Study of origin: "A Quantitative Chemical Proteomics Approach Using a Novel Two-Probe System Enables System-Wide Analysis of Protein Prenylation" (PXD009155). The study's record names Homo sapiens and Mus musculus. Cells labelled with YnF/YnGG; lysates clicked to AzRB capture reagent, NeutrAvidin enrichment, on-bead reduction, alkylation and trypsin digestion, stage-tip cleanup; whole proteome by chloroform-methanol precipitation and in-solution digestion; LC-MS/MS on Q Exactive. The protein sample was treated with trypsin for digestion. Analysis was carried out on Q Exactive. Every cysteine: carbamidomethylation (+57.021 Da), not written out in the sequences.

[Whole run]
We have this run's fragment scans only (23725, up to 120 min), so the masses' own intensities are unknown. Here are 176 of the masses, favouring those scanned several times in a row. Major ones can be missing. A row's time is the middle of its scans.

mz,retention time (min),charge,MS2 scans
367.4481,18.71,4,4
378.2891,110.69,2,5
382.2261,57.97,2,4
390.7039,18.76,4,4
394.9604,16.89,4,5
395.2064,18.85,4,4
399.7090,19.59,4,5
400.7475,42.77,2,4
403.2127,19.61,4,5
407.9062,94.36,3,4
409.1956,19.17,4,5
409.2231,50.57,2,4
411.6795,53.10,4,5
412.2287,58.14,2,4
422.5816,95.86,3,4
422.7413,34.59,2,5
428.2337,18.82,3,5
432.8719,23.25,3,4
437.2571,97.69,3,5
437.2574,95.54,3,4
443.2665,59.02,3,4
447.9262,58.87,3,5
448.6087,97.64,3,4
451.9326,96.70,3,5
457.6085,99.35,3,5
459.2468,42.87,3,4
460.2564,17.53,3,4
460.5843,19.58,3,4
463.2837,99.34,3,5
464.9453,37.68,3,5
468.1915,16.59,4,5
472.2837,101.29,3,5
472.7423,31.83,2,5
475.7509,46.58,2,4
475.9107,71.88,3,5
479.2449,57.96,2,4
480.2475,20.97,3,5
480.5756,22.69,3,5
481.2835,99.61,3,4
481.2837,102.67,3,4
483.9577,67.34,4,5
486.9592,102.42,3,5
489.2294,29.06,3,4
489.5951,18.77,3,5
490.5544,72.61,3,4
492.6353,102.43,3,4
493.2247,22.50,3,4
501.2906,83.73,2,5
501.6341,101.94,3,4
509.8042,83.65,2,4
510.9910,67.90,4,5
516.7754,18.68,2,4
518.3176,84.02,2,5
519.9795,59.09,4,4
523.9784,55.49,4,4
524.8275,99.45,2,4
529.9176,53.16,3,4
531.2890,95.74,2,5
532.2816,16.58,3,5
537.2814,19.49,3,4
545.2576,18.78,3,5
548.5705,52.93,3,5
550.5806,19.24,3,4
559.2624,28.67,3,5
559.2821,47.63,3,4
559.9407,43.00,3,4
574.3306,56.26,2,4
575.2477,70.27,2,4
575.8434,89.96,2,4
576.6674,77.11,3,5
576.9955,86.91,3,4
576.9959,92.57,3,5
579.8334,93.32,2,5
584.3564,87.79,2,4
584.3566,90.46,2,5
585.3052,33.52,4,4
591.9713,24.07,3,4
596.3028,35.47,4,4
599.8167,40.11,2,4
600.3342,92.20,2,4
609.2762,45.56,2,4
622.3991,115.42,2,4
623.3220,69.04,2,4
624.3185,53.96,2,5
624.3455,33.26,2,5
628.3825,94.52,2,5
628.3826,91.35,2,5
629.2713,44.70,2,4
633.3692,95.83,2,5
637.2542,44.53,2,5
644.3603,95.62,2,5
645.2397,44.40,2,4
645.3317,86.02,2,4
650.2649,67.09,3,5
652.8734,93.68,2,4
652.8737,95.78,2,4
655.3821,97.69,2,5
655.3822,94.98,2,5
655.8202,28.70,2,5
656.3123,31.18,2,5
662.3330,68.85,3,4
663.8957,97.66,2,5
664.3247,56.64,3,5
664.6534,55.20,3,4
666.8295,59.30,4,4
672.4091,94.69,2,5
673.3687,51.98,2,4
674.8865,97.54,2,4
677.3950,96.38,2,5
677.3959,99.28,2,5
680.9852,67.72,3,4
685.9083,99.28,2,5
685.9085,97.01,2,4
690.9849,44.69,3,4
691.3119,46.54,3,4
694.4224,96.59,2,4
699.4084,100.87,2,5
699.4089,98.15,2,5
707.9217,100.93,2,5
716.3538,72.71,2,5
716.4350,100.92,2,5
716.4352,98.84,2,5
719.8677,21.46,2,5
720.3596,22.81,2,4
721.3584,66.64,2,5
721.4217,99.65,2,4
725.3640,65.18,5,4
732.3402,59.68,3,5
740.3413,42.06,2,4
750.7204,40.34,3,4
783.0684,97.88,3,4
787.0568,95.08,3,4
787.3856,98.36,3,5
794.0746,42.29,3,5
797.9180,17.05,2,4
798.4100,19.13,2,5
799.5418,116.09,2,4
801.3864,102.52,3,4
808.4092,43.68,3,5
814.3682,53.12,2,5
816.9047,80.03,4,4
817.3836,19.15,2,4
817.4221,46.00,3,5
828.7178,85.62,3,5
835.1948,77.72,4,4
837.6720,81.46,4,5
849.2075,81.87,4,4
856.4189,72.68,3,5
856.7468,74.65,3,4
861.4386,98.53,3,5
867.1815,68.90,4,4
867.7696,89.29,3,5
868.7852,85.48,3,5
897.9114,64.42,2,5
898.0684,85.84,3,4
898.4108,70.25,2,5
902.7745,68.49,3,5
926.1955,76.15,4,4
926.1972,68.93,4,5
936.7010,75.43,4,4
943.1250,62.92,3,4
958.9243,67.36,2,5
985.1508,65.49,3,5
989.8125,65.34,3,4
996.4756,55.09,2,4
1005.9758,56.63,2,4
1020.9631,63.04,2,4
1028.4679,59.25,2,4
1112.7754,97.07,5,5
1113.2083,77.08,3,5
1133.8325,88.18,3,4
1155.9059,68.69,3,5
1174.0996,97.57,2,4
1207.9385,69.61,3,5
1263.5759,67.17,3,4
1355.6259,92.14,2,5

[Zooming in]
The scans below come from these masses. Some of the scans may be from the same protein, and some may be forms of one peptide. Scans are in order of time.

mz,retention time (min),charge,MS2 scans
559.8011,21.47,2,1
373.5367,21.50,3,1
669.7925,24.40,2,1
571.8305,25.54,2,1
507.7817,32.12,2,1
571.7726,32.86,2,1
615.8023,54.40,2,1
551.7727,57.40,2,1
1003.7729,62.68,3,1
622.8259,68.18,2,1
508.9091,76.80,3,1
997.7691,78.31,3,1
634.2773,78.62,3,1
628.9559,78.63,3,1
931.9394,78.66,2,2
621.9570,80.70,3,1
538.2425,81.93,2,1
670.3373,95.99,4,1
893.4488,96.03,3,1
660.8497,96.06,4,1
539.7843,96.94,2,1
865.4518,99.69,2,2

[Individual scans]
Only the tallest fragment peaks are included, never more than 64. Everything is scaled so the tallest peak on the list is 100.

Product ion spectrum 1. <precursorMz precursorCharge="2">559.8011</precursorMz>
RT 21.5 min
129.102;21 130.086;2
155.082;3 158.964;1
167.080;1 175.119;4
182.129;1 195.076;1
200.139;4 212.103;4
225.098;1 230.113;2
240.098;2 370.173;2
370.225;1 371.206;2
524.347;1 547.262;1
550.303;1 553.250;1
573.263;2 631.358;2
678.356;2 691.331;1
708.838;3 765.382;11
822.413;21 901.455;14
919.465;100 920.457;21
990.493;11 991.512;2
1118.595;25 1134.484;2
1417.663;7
Top hit: KAPGSGAVFER, secure
Interpreted peaks:
- PG internal, 155.082
- y1, 175.119
- b2-H2O, 182.129
- b2, 200.139
- PGSGA internal, 370.173
- y4, 550.303
- y6, 678.356
- y7, 765.382
- y8, 822.413
- y9-H2O, 901.455
- y9, 919.465
- y10, 990.493
- parent, 1118.595

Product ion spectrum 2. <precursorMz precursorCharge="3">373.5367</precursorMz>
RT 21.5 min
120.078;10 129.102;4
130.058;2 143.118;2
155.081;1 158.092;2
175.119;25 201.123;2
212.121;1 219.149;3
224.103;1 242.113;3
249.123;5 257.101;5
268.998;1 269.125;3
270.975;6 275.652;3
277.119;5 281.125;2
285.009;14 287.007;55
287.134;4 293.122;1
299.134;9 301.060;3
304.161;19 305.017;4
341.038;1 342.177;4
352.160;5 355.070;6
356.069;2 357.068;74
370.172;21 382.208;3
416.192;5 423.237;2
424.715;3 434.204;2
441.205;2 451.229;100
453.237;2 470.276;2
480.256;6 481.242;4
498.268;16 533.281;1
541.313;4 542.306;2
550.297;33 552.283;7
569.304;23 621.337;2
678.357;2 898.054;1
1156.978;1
The same neutral mass as scan 1, in a different charge state and at about the same time. Shared peaks include that scan's y1, y4 and y6.
Top hit: KAPGSGAVFER, secure
Interpreted peaks:
- imm. F, 120.078
- PG internal, 155.081
- y1-NH3, 158.092
- y1, 175.119
- b5-H2O++, 212.121
- PGS-H2O internal, 224.103
- PGS internal, 242.113
- FE-CO internal, 249.123
- y4++, 275.652
- FE internal, 277.119
- y2-NH3, 287.134
- PGSG internal, 299.134
- y2, 304.161
- PGSGA internal, 370.172
- b5-H2O, 423.237
- y3-NH3, 434.204
- y3, 451.229
- a6, 470.276
- b6-H2O, 480.256
- b6-NH3, 481.242
- b6, 498.268
- a7, 541.313
- y4, 550.297
- b7-NH3, 552.283
- b7, 569.304
- y5, 621.337
- y6, 678.357

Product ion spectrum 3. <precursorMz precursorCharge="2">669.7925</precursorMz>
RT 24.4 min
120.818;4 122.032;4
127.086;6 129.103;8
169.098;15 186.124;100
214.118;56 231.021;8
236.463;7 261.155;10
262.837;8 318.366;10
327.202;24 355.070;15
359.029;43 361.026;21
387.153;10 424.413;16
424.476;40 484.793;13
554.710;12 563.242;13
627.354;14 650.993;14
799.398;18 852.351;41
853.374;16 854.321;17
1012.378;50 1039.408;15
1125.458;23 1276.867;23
Top hit: NVLCSACSGQ[Deamidated]GGK, favoured
Interpreted peaks:
- y1-H2O, 129.103
- a2, 186.124
- b2, 214.118
- y3, 261.155
- b3, 327.202
- y11++, 563.242
- y9, 852.351
- y10, 1012.378
- y11, 1125.458

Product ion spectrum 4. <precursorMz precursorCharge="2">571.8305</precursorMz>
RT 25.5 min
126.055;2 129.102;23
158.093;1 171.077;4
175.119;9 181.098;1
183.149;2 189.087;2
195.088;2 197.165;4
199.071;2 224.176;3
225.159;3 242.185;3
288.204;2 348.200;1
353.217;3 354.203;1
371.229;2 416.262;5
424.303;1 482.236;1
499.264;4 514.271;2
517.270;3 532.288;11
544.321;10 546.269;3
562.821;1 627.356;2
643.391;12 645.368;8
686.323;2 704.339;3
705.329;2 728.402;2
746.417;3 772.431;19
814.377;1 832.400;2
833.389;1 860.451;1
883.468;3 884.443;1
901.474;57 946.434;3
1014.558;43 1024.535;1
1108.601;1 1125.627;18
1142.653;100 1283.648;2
Top hit: KLEEVQQLR, secure
Interpreted peaks:
- y1-NH3, 158.093
- y1, 175.119
- b2-H2O, 224.176
- b2-NH3, 225.159
- b2, 242.185
- y2, 288.204
- b3-H2O, 353.217
- b3-NH3, 354.203
- b3, 371.229
- y3, 416.262
- y4, 544.321
- parent-H2O++, 562.821
- y5, 643.391
- y6, 772.431
- y7-H2O, 883.468
- y7-NH3, 884.443
- y7, 901.474
- y8, 1014.558
- parent, 1142.653

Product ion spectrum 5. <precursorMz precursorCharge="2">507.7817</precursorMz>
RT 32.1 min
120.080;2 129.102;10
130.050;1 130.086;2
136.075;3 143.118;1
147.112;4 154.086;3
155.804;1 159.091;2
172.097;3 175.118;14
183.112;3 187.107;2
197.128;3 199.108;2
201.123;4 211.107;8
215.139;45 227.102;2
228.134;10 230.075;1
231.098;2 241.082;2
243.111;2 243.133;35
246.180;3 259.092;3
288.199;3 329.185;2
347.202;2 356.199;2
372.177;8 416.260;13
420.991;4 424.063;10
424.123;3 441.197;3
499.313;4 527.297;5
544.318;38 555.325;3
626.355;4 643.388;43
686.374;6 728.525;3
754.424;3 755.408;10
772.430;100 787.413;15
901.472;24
Against scan 4, the neutral mass is about 128.10 Da lighter. Recurring here: that scan's y1, y2, y3, y4, y5, y6 and y7. Shifted by that mass: scan 4's b3 to 243.133 (b2 here).
Top hit: LEEVQQLR, secure
Interpreted peaks:
- y1, 175.118
- a2, 215.139
- VQ internal, 228.134
- EE-CO internal, 231.098
- EE-H2O internal, 241.082
- b2, 243.133
- EE internal, 259.092
- y2, 288.199
- b3, 372.177
- y3, 416.260
- y4-NH3, 527.297
- y4, 544.318
- y5-NH3, 626.355
- y5, 643.388
- y6-H2O, 754.424
- y6-NH3, 755.408
- y6, 772.430
- y7, 901.472

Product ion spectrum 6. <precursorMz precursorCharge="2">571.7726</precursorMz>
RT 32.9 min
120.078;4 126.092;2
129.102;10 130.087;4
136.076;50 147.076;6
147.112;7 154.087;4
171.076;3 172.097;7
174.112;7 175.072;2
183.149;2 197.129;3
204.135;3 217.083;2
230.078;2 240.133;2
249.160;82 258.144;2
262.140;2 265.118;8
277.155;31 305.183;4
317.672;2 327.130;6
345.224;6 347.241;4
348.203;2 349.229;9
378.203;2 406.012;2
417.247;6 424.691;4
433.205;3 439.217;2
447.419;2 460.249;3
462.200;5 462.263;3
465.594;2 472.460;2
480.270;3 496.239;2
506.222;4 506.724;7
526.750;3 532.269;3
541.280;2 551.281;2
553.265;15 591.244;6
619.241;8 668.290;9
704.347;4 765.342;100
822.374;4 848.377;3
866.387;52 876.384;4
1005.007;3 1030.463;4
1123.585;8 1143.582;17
Top hit: LYTPDNYEK, secure
Interpreted peaks:
- y1-H2O, 129.102
- y1-NH3, 130.087
- imm. Y, 136.076
- y1, 147.112
- DN internal, 230.078
- a2, 249.160
- y2-H2O, 258.144
- YT internal, 265.118
- b2, 277.155
- PDN internal, 327.130
- b3, 378.203
- y7-H2O++, 424.691
- y3, 439.217
- y8-H2O++, 506.222
- y8-NH3++, 506.724
- y4, 553.265
- PDNYE internal, 619.241
- y5, 668.290
- y6, 765.342
- y7-H2O, 848.377
- y7, 866.387

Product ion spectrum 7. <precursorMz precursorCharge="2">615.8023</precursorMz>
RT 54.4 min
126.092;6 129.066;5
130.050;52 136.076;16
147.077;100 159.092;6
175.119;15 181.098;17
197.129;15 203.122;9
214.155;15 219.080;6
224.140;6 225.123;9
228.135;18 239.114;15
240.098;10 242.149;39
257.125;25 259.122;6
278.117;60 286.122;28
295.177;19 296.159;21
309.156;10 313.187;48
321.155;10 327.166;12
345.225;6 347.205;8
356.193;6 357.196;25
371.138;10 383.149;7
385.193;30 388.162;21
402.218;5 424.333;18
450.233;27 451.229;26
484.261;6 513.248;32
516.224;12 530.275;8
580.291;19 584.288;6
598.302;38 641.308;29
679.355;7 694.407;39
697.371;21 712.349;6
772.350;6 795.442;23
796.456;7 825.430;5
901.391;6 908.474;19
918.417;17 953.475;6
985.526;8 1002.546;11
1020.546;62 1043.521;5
Top hit: QLAPGMVQQMQ, secure
Interpreted peaks:
- y1-H2O, 129.066
- y1-NH3, 130.050
- y1, 147.077
- a2, 214.155
- b2-H2O, 224.140
- b2-NH3, 225.123
- VQ internal, 228.135
- b2, 242.149
- QQ internal, 257.125
- y2, 278.117
- PGM internal, 286.122
- b3-H2O, 295.177
- b3-NH3, 296.159
- b3, 313.187
- VQQ internal, 356.193
- PGMV internal, 385.193
- y3-H2O, 388.162
- b5-NH3, 450.233
- PGMVQ internal, 513.248
- y4-H2O, 516.224
- b6-H2O, 580.291
- b6, 598.302
- PGMVQQ internal, 641.308
- b7-H2O, 679.355
- b7, 697.371
- b8, 825.430
- y8-NH3, 901.391
- y8, 918.417

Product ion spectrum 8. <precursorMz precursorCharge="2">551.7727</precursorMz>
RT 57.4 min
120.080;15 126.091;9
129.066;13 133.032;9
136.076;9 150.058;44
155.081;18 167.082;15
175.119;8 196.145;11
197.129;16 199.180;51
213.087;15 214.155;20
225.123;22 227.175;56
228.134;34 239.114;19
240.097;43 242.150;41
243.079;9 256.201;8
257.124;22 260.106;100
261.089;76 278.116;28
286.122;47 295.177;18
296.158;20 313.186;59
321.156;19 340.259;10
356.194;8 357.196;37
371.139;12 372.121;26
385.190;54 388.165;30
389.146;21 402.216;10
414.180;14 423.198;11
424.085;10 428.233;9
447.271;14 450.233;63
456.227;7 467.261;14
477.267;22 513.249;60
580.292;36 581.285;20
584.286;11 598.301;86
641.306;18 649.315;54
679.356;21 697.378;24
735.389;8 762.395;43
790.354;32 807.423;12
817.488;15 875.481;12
Compared with scan 7, this peptide measures about 128.06 Da lighter. Recurring here: that scan's b2, b3 and b6. Shifted by that mass: scan 7's y2 to 150.058 (y1 here), y8 to 790.354 (y7 here).
Top hit: QLAPGMVQQM, secure
Interpreted peaks:
- y1, 150.058
- a2, 214.155
- b2-NH3, 225.123
- b2, 242.150
- y2-H2O, 260.106
- y2-NH3, 261.089
- y2, 278.116
- PGM internal, 286.122
- b3-H2O, 295.177
- b3-NH3, 296.158
- b3, 313.186
- VQQ internal, 356.194
- PGMV internal, 385.190
- y3-H2O, 388.165
- y3-NH3, 389.146
- b5-NH3, 450.233
- b5, 467.261
- PGMVQ internal, 513.249
- b6-H2O, 580.292
- b6, 598.301
- PGMVQQ internal, 641.306
- b7-H2O, 679.356
- y7, 790.354
- b8-H2O, 807.423

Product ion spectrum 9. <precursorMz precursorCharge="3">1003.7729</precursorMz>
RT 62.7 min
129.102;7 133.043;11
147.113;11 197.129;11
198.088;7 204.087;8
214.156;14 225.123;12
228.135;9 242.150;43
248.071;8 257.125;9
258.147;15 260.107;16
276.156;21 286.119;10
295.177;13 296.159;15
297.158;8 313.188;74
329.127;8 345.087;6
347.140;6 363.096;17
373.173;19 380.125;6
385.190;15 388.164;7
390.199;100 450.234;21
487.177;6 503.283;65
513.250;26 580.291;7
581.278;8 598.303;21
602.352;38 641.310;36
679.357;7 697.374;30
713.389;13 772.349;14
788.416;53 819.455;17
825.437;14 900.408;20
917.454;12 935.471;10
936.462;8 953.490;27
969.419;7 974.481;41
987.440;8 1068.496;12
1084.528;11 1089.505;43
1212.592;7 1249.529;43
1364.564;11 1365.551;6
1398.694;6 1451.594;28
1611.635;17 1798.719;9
Compared with scan 7, this peptide measures about 1778.71 Da heavier. Recurring here: scan 7's b2, b3, b6, b7 and b8.
Top hit: QLAPGMVQQMQSVCSDCN[Deamidated]GEGEVINEK, secure
Interpreted peaks:
- y1-H2O, 129.102
- imm. C(cam), 133.043
- y1, 147.113
- a2, 214.156
- b2-NH3, 225.123
- VQ internal, 228.135
- b2, 242.150
- CS internal, 248.071
- QQ internal, 257.125
- y2-H2O, 258.147
- QM internal, 260.107
- y2, 276.156
- b3-H2O, 295.177
- b3-NH3, 296.159
- b3, 313.188
- MQS-H2O internal, 329.127
- CSD-H2O internal, 345.087
- MQS internal, 347.140
- CSD internal, 363.096
- y3-NH3, 373.173
- PGMV internal, 385.190
- QQM internal, 388.164
- y3, 390.199
- b5-NH3, 450.234
- y4, 503.283
- PGMVQ internal, 513.250
- b6-H2O, 580.291
- b6-NH3, 581.278
- b6, 598.303
- y5, 602.352
- PGMVQQ internal, 641.310
- b7-H2O, 679.357
- b7, 697.374
- y6-H2O, 713.389
- y7, 788.416
- b8, 825.437
- y8, 917.454
- b9-H2O, 935.471
- b9-NH3, 936.462
- b9, 953.490
- y9, 974.481
- b10, 1084.528
- y10, 1089.505
- b11, 1212.592
- y11, 1249.529
- y12, 1364.564
- b13, 1398.694
- y13, 1451.594
- y14, 1611.635

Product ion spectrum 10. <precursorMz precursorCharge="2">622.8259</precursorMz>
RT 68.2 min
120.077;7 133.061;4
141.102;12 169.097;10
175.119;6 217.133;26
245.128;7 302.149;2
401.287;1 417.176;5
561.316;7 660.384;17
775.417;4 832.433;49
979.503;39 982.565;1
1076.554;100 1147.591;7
Top hit: PAPFGDVCLLR, secure
Interpreted peaks:
- a2, 141.102
- b2, 169.097
- y1, 175.119
- PF-CO internal, 217.133
- PF internal, 245.128
- PFG internal, 302.149
- y3, 401.287
- PFGD internal, 417.176
- y4, 561.316
- y5, 660.384
- y6, 775.417
- y7, 832.433
- y8, 979.503
- y9, 1076.554
- y10, 1147.591

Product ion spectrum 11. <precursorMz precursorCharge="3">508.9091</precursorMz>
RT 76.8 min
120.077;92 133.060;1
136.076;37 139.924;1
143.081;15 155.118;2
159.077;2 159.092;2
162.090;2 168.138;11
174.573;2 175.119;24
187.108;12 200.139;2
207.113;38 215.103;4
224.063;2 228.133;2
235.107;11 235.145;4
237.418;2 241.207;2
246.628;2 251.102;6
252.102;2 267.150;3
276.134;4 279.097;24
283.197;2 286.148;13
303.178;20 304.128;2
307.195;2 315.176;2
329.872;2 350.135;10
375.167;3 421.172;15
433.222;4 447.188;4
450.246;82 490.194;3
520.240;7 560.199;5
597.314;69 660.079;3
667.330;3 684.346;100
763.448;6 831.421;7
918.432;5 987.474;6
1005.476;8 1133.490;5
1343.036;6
Top hit: AAYDVSSFSFFQR, secure
Interpreted peaks:
- imm. Y, 136.076
- b2, 143.081
- y1, 175.119
- VS internal, 187.108
- AY-CO internal, 207.113
- DV internal, 215.103
- AY internal, 235.107
- YD-CO internal, 251.102
- FQ internal, 276.134
- YD internal, 279.097
- y2-NH3, 286.148
- y2, 303.178
- AYD internal, 350.135
- b4, 421.172
- y3-NH3, 433.222
- y3, 450.246
- b5, 520.240
- y4, 597.314
- y5, 684.346
- y6, 831.421
- y8-H2O, 987.474
- y8, 1005.476

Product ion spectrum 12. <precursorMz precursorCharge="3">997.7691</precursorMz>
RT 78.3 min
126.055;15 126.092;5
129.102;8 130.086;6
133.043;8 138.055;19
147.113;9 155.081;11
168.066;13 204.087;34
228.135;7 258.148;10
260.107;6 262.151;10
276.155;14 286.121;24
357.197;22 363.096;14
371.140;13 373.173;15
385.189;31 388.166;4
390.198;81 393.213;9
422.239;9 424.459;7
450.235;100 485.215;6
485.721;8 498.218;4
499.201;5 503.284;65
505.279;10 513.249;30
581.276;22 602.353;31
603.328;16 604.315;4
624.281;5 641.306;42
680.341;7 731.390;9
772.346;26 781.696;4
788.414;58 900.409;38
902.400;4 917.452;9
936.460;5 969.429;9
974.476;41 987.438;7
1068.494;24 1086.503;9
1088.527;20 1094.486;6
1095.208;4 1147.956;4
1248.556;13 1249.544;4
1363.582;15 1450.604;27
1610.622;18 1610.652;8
Relative to scan 9, the neutral mass is about 18.01 Da lighter. Recurring here: that scan's y1, y2, y3, y4, y5, y7, y8 and y9.
Top hit: [Gln->pyro-Glu]-QLAPGMVQQMQSVCSDCNGEGEVINEK, secure
Interpreted peaks:
- y1-H2O, 129.102
- y1-NH3, 130.086
- imm. C(cam), 133.043
- y1, 147.113
- PG internal, 155.081
- VQ internal, 228.135
- y2-H2O, 258.148
- QM internal, 260.107
- y2, 276.155
- PGM internal, 286.121
- y6-H2O++, 357.197
- CSD internal, 363.096
- y3-NH3, 373.173
- PGMV internal, 385.189
- QQM internal, 388.166
- y3, 390.198
- b4, 393.213
- a5, 422.239
- b5, 450.235
- y4, 503.284
- PGMVQ internal, 513.249
- b6, 581.276
- y5, 602.353
- PGMVQQ internal, 641.306
- b7, 680.341
- y6, 731.390
- y7, 788.414
- y8, 917.452
- b9, 936.460
- y9, 974.476
- y10, 1088.527
- y20-NH3++, 1147.956
- y11, 1248.556
- y12, 1363.582
- y13, 1450.604
- y14, 1610.652

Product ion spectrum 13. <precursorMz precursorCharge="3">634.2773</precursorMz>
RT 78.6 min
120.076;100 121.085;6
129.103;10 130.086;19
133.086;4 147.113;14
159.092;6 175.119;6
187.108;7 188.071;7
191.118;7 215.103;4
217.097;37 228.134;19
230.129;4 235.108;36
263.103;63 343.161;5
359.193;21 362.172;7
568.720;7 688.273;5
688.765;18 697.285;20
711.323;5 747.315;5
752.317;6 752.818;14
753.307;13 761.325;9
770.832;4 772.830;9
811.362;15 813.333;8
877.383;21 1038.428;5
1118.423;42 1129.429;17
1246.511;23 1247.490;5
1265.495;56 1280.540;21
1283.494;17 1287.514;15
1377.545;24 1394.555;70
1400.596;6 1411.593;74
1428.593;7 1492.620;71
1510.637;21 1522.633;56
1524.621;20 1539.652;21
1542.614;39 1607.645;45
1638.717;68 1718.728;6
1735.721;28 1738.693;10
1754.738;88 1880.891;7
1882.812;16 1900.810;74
Top hit: FDVQFPENNWINPDK plus a calcium ion in place of two protons (+37.947 Da), site not determined, probable
Interpreted peaks:
- y1-H2O, 129.103
- y1-NH3, 130.086
- y1, 147.113
- imm. W, 159.092
- DV-CO internal, 187.108
- DV internal, 215.103
- VQ internal, 228.134
- a2, 235.108
- b2, 263.103
- DVQ internal, 343.161
- y3, 359.193
- b3, 362.172
- y12-H2O++, 761.325
- y13-NH3++, 811.362
- y14++, 877.383
- b9, 1129.429
- y10-H2O, 1246.511
- y10-NH3, 1247.490
- y11-NH3, 1394.555
- a11, 1400.596
- y11, 1411.593
- b11, 1428.593
- y12-NH3, 1522.633
- b12-H2O, 1524.621
- y12, 1539.652
- y13, 1638.717
- y14-H2O, 1735.721
- parent, 1900.810

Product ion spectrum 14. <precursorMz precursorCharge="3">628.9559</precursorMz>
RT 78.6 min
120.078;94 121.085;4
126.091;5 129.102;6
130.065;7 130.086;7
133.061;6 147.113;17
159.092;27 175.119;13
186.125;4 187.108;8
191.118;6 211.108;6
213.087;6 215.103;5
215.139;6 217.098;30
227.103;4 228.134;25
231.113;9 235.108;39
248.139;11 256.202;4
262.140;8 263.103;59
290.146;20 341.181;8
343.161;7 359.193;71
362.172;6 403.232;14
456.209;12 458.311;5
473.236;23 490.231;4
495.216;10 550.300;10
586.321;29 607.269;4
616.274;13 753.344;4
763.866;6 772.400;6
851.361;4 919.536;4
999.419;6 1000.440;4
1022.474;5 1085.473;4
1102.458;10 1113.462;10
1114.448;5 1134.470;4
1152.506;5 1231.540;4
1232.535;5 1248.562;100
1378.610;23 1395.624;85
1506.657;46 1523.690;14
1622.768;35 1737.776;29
Against scan 13, this peptide measures about 15.96 Da lighter. Recurring here: scan 13's b2, b3, y1 and y3. Moved by the same mass: that scan's b9 to 1113.462, y11 to 1395.624, y12 to 1523.690, y13 to 1622.768.
Top hit: FDVQFPENNWINPDK with a sodium ion in place of a proton (+21.982 Da); the site is not settled, probable
Interpreted peaks:
- y1-H2O, 129.102
- y1-NH3, 130.086
- y1, 147.113
- imm. W, 159.092
- DV-CO internal, 187.108
- PD internal, 213.087
- DV internal, 215.103
- VQ internal, 228.134
- a2, 235.108
- y2, 262.140
- b2, 263.103
- y3-H2O, 341.181
- DVQ internal, 343.161
- y3, 359.193
- b3, 362.172
- y4-NH3, 456.209
- y4, 473.236
- b4, 490.231
- y5, 586.321
- y10-NH3++, 616.274
- y12-H2O++, 753.344
- y6, 772.400
- b8, 999.419
- a9, 1085.473
- b9, 1113.462
- y10-NH3, 1231.540
- y10-NH3 M+1, 1232.535
- y10, 1248.562
- y11-NH3, 1378.610
- y11, 1395.624
- y12-NH3, 1506.657
- y12, 1523.690
- y13, 1622.768
- y14, 1737.776

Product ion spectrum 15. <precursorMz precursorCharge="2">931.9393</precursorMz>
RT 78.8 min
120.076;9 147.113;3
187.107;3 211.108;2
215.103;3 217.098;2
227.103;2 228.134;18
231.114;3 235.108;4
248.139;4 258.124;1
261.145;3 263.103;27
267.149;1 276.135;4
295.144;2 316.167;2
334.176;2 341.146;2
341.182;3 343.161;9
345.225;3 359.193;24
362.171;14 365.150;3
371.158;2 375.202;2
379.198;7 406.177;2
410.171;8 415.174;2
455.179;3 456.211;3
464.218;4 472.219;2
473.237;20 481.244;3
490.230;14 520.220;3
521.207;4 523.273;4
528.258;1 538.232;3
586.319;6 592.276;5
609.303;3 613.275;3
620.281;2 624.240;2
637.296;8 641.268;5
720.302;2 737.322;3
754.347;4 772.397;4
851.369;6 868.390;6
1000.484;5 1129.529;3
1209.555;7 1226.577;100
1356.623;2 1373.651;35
Compared with scan 14, the neutral mass is about 21.98 Da lighter. Recurring here: that scan's b2, b3, b4, y1, y3, y4, y5 and y6. Shifted by that mass: scan 14's y10 to 1226.577, y11 to 1373.651.
Top hit: FDVQFPENNWINPDK, secure
Interpreted peaks:
- y1, 147.113
- DV-CO internal, 187.107
- DV internal, 215.103
- PE internal, 227.103
- VQ internal, 228.134
- a2, 235.108
- QF-CO internal, 248.139
- b2, 263.103
- QF internal, 276.135
- a3, 334.176
- PEN internal, 341.146
- y3-H2O, 341.182
- DVQ internal, 343.161
- y3, 359.193
- b3, 362.171
- VQF internal, 375.202
- NNW internal, 415.174
- y4-NH3, 456.211
- b4-H2O, 472.219
- y4, 473.237
- b4, 490.230
- NNWI internal, 528.258
- y5, 586.319
- a5, 609.303
- b5, 637.296
- PENNW internal, 641.268
- PENNWI internal, 754.347
- y6, 772.397
- y8, 1000.484
- y9, 1129.529
- y10-NH3, 1209.555
- y10, 1226.577
- y11-NH3, 1356.623
- y11, 1373.651

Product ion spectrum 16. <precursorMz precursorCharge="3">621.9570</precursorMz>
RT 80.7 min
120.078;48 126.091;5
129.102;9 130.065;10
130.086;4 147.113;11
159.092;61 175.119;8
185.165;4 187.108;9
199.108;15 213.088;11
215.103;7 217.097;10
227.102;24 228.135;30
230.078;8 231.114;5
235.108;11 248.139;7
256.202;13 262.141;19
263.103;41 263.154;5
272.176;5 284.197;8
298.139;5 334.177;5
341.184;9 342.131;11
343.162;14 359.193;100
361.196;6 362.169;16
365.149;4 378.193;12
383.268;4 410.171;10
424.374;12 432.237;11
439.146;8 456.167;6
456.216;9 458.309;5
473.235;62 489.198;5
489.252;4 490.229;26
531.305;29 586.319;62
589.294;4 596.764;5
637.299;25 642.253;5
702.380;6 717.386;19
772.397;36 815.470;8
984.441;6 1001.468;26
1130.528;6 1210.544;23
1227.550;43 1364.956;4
Against scan 15, this peptide measures about 0.99 Da heavier. The peaks in common include scan 15's b3, b4, b5, y1, y3, y4, y5 and y6. Shifted by that mass: that scan's y8 to 1001.468.
Top hit: FDVQFPENN[Deamidated]WINPDK, uncertain; else FDVQFPEN[Deamidated]NWINPDK, uncertain
Interpreted peaks (top candidate):
- y1-H2O, 129.102
- y1-NH3, 130.086
- y1, 147.113
- imm. W, 159.092
- DV-CO internal, 187.108
- PE-CO internal, 199.108
- PD internal, 213.088
- DV internal, 215.103
- PE internal, 227.102
- VQ internal, 228.135
- NN[Deamidated] internal, 230.078
- a2, 235.108
- y2, 262.141
- b2, 263.103
- a3, 334.177
- y3-H2O, 341.184
- DVQ internal, 343.162
- y3, 359.193
- b3, 362.169
- y6-NH3++, 378.193
- y4, 473.235
- b4, 490.229
- y5, 586.319
- b5, 637.299
- PENN[Deamidated]W internal, 642.253
- y6, 772.397
- y8-NH3, 984.441
- y8, 1001.468
- y10-NH3, 1210.544

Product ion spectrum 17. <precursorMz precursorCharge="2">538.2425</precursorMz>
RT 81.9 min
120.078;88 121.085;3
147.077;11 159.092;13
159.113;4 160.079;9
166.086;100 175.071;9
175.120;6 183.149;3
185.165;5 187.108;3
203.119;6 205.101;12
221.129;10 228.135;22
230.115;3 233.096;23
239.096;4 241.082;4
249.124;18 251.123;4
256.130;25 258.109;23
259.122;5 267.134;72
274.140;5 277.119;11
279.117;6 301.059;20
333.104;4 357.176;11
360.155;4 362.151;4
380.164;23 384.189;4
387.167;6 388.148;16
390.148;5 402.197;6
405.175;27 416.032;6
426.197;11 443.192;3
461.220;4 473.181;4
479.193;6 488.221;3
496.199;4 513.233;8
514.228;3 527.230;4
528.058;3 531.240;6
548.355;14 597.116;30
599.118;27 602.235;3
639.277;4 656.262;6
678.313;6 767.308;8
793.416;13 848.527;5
Top hit: SSVQEFMTF, secure
Interpreted peaks:
- a2, 147.077
- y1, 166.086
- b2, 175.071
- y2-H2O, 249.124
- b3-H2O, 256.130
- y2, 267.134
- b3, 274.140
- VQE internal, 357.176
- y3-H2O, 380.164
- b4-H2O, 384.189
- QEF-H2O internal, 387.167
- b4, 402.197
- QEF internal, 405.175
- b5-H2O, 513.233
- y4-H2O, 527.230
- b5, 531.240
- b6, 678.313

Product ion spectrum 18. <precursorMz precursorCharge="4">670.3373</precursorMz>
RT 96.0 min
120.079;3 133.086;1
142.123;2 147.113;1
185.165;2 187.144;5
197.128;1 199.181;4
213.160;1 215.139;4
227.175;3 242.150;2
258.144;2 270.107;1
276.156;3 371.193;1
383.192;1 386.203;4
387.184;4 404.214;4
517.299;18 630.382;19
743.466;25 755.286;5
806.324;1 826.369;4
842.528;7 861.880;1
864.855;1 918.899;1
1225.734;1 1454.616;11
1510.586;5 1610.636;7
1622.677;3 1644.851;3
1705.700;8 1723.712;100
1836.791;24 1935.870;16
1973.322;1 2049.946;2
Top hit: ITFTGEADQAPGVEPGDIVLLLQEK, carrying a calcium ion in place of two protons (+37.947 Da) at an undetermined site, uncertain
Interpreted peaks:
- imm. F, 120.079
- y1, 147.113
- IV-CO internal, 185.165
- a2, 187.144
- b2-H2O, 197.128
- LL-CO internal, 199.181
- IV internal, 213.160
- b2, 215.139
- LL internal, 227.175
- LQ internal, 242.150
- y2-H2O, 258.144
- PGD internal, 270.107
- y2, 276.156
- LQE internal, 371.193
- PGDI internal, 383.192
- y3-H2O, 386.203
- y3-NH3, 387.184
- y3, 404.214
- y4, 517.299
- y5, 630.382
- y6, 743.466
- y7, 842.528
- b14, 1454.616
- y15, 1644.851
- b17-H2O, 1705.700
- b17, 1723.712
- b18, 1836.791
- b19, 1935.870

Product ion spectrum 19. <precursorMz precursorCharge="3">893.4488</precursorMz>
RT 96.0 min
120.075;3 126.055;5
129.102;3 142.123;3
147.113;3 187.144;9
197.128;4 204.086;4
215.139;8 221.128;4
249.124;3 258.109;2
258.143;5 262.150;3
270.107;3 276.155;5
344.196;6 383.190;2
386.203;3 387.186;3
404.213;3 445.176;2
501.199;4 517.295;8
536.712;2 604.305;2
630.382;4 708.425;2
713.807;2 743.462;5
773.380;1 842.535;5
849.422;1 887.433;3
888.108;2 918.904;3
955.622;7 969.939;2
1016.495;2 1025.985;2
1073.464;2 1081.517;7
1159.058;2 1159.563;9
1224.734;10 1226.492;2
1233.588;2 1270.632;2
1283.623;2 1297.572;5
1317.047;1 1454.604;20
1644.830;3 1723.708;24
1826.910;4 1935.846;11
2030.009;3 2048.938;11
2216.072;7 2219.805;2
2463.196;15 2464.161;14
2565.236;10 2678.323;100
Top hit: ITFTGEADQAPGVEPGDIVLLLQEK + a potassium ion in place of a proton (+37.956 Da) (site open), probable
Interpreted peaks:
- y1-H2O, 129.102
- y1, 147.113
- a2, 187.144
- b2-H2O, 197.128
- b2, 215.139
- TF-CO internal, 221.128
- TF internal, 249.124
- QE internal, 258.109
- y2-H2O, 258.143
- PGD internal, 270.107
- y2, 276.155
- b3-H2O, 344.196
- PGVE internal, 383.190
- y3-H2O, 386.203
- y3-NH3, 387.186
- y3, 404.213
- y4, 517.295
- y5, 630.382
- y6, 743.462
- y7, 842.535
- parent-H2O+++, 887.433
- y8, 955.622
- y22++, 1159.058
- y11, 1224.734
- b12, 1226.492
- b14, 1454.604
- b17, 1723.708
- b19, 1935.846
- y19, 2030.009
- b20, 2048.938
- y21, 2216.072
- y23, 2464.161
- y24, 2565.236
- parent, 2678.323

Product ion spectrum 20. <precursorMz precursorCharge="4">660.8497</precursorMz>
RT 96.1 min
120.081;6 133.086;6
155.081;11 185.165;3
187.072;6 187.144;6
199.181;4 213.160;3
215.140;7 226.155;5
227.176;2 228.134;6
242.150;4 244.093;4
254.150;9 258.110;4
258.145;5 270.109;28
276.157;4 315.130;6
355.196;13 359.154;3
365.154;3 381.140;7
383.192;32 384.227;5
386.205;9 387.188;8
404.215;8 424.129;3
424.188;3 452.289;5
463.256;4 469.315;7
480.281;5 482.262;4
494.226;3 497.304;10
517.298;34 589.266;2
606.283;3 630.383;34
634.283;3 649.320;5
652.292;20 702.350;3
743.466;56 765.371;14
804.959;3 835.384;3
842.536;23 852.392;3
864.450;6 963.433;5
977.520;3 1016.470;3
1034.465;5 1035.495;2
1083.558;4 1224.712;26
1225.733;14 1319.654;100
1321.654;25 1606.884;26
Compared with scan 19, this peptide measures about 37.95 Da lighter. Recurring here: that scan's b2, y2, y3, y4, y5, y6, y7 and y11.
Top hit: ITFTGEADQAPGVEPGDIVLLLQEK, secure
Interpreted peaks:
- imm. F, 120.081
- PG internal, 155.081
- IV-CO internal, 185.165
- GE internal, 187.072
- a2, 187.144
- LL-CO internal, 199.181
- IV internal, 213.160
- b2, 215.140
- LL internal, 227.176
- LQ internal, 242.150
- DQ internal, 244.093
- PGV internal, 254.150
- QE internal, 258.110
- y2-H2O, 258.145
- PGD internal, 270.109
- y2, 276.157
- ADQ internal, 315.130
- TGEA internal, 359.154
- PGVE internal, 383.192
- y3-H2O, 386.205
- y3-NH3, 387.188
- y3, 404.215
- b4, 463.256
- PGDIV internal, 482.262
- y4, 517.298
- y5, 630.383
- b6, 649.320
- b7-H2O, 702.350
- y6, 743.466
- b8, 835.384
- y7, 842.536
- b10-H2O, 1016.470
- y11, 1224.712

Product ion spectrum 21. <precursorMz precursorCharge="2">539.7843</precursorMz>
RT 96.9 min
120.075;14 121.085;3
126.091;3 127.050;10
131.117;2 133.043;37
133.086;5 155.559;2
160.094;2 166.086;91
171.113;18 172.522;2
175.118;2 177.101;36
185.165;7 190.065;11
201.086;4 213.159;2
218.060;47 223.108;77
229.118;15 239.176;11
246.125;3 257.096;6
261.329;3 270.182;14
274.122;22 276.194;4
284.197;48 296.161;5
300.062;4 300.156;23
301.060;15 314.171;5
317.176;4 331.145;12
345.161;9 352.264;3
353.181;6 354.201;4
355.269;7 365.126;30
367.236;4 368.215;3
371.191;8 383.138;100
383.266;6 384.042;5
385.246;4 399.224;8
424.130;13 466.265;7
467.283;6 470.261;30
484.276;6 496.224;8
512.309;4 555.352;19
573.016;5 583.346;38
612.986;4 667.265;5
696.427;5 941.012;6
Top hit: IGLVEALCGF, secure
Interpreted peaks:
- imm. C(cam), 133.043
- y1, 166.086
- b2, 171.113
- LV-CO internal, 185.165
- CG-CO internal, 190.065
- EA internal, 201.086
- LV internal, 213.159
- CG internal, 218.060
- y2, 223.108
- VE internal, 229.118
- LC-CO internal, 246.125
- GLV internal, 270.182
- LC internal, 274.122
- b3, 284.197
- EAL-H2O internal, 296.161
- VEA internal, 300.156
- EAL internal, 314.171
- LCG internal, 331.145
- ALC internal, 345.161
- a4, 355.269
- y3-H2O, 365.126
- y3, 383.138
- b4, 383.266
- GLVE internal, 399.224
- y4, 496.224
- b5, 512.309
- a6, 555.352
- b6, 583.346
- b7, 696.427

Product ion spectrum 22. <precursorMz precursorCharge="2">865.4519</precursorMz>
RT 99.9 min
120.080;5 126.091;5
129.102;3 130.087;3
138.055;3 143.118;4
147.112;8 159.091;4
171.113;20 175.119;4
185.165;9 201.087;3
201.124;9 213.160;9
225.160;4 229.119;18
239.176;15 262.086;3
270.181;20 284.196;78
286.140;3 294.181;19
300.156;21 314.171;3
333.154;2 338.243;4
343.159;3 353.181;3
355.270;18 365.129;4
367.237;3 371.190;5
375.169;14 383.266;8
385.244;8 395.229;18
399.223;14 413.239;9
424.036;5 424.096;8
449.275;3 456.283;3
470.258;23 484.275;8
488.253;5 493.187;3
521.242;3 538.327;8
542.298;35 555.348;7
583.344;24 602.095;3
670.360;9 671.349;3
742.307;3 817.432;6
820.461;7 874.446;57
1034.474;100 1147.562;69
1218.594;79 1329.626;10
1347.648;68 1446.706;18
Against scan 21, this peptide measures about 651.34 Da heavier. Recurring here: scan 21's b2, b3, b4 and b6. Moved by the same mass: scan 21's y1 to 817.432 (y6 here), y2 to 874.446 (y7 here), y3 to 1034.474 (y8 here), y4 to 1147.562 (y9 here).
Top hit: IGLVEALCGFQFTFK, secure
Interpreted peaks:
- imm. F, 120.080
- y1-H2O, 129.102
- y1-NH3, 130.087
- a2, 143.118
- y1, 147.112
- b2, 171.113
- LV-CO internal, 185.165
- EA internal, 201.087
- VE-CO internal, 201.124
- LV internal, 213.160
- VE internal, 229.119
- GLV internal, 270.181
- b3, 284.196
- y2, 294.181
- VEA internal, 300.156
- EAL internal, 314.171
- GFQ internal, 333.154
- a4, 355.270
- CGF internal, 365.129
- b4, 383.266
- y3, 395.229
- GLVE internal, 399.223
- LVEA internal, 413.239
- CGFQ internal, 493.187
- y4, 542.298
- a6, 555.348
- b6, 583.344
- y5, 670.360
- y6, 817.432
- y7, 874.446
- y8, 1034.474
- y9, 1147.562
- y10, 1218.594
- y11-H2O, 1329.626
- y11, 1347.648
- y12, 1446.706

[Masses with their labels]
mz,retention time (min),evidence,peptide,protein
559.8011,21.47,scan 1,KAPGSGAVFER,CEP85
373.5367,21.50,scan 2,KAPGSGAVFER,CEP85
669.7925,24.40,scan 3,NVLCSACSGQ[Deamidated]GGK (uncertain),"DNAJA2, if the peptide is right"
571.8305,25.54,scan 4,KLEEVQQLR,CEP85
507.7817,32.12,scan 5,LEEVQQLR,CEP85
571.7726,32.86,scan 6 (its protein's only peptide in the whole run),LYTPDNYEK,PRICKLE1 (rests on one peptide)
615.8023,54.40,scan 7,QLAPGMVQQMQ,DNAJA2
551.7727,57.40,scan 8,QLAPGMVQQM,DNAJA2
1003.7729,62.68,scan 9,QLAPGMVQQMQSVCSDCN[Deamidated]GEGEVINEK,DNAJA2
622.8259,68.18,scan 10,PAPFGDVCLLR,CEP85
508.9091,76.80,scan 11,AAYDVSSFSFFQR,YKT6
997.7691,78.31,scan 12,[Gln->pyro-Glu]-QLAPGMVQQMQSVCSDCNGEGEVINEK,DNAJA2
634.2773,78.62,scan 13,"FDVQFPENNWINPDK, carrying a calcium ion in place of two protons (+37.947 Da) at an undetermined site",DNAJA2
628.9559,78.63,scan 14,FDVQFPENNWINPDK with a sodium ion in place of a proton (+21.982 Da) (unlocalised),DNAJA2
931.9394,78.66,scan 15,FDVQFPENNWINPDK,DNAJA2
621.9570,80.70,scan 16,FDVQFPENN[Deamidated]WINPDK (site uncertain),DNAJA2
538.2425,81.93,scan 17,SSVQEFMTF,YKT6
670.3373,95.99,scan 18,"ITFTGEADQAPGVEPGDIVLLLQEK, carrying a calcium ion in place of two protons (+37.947 Da) at an undetermined site (only a guess)","DNAJA2, if the peptide is right"
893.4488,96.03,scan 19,ITFTGEADQAPGVEPGDIVLLLQEK with a potassium ion in place of a proton (+37.956 Da) (unlocalised),DNAJA2
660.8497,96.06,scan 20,ITFTGEADQAPGVEPGDIVLLLQEK,DNAJA2
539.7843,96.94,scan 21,IGLVEALCGF,DNAJA2
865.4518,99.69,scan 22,IGLVEALCGFQFTFK,DNAJA2

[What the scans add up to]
- Scans 1, 2, 4, 5 and 10: 4 peptides of Centrosomal protein of 85 kDa (CEP85, Q6P2H3). These scans cover residues 227-237, 373-383 and 729-737 of its 762 residues.
- Scans 7, 8, 9, 12, 13, 14, 15, 16, 19, 20, 21 and 22: 7 peptides of DnaJ homolog subfamily A member 2 (DNAJA2, O60884). These scans cover residues 173-199, 231-255, 273-287 and 333-347 of its 412 residues. Scans 3 and 18 may belong here too.
- Scans 11 and 17: 2 peptides of Synaptobrevin homolog YKT6 (YKT6, O15498). These scans cover residues 21-42 of its 198 residues.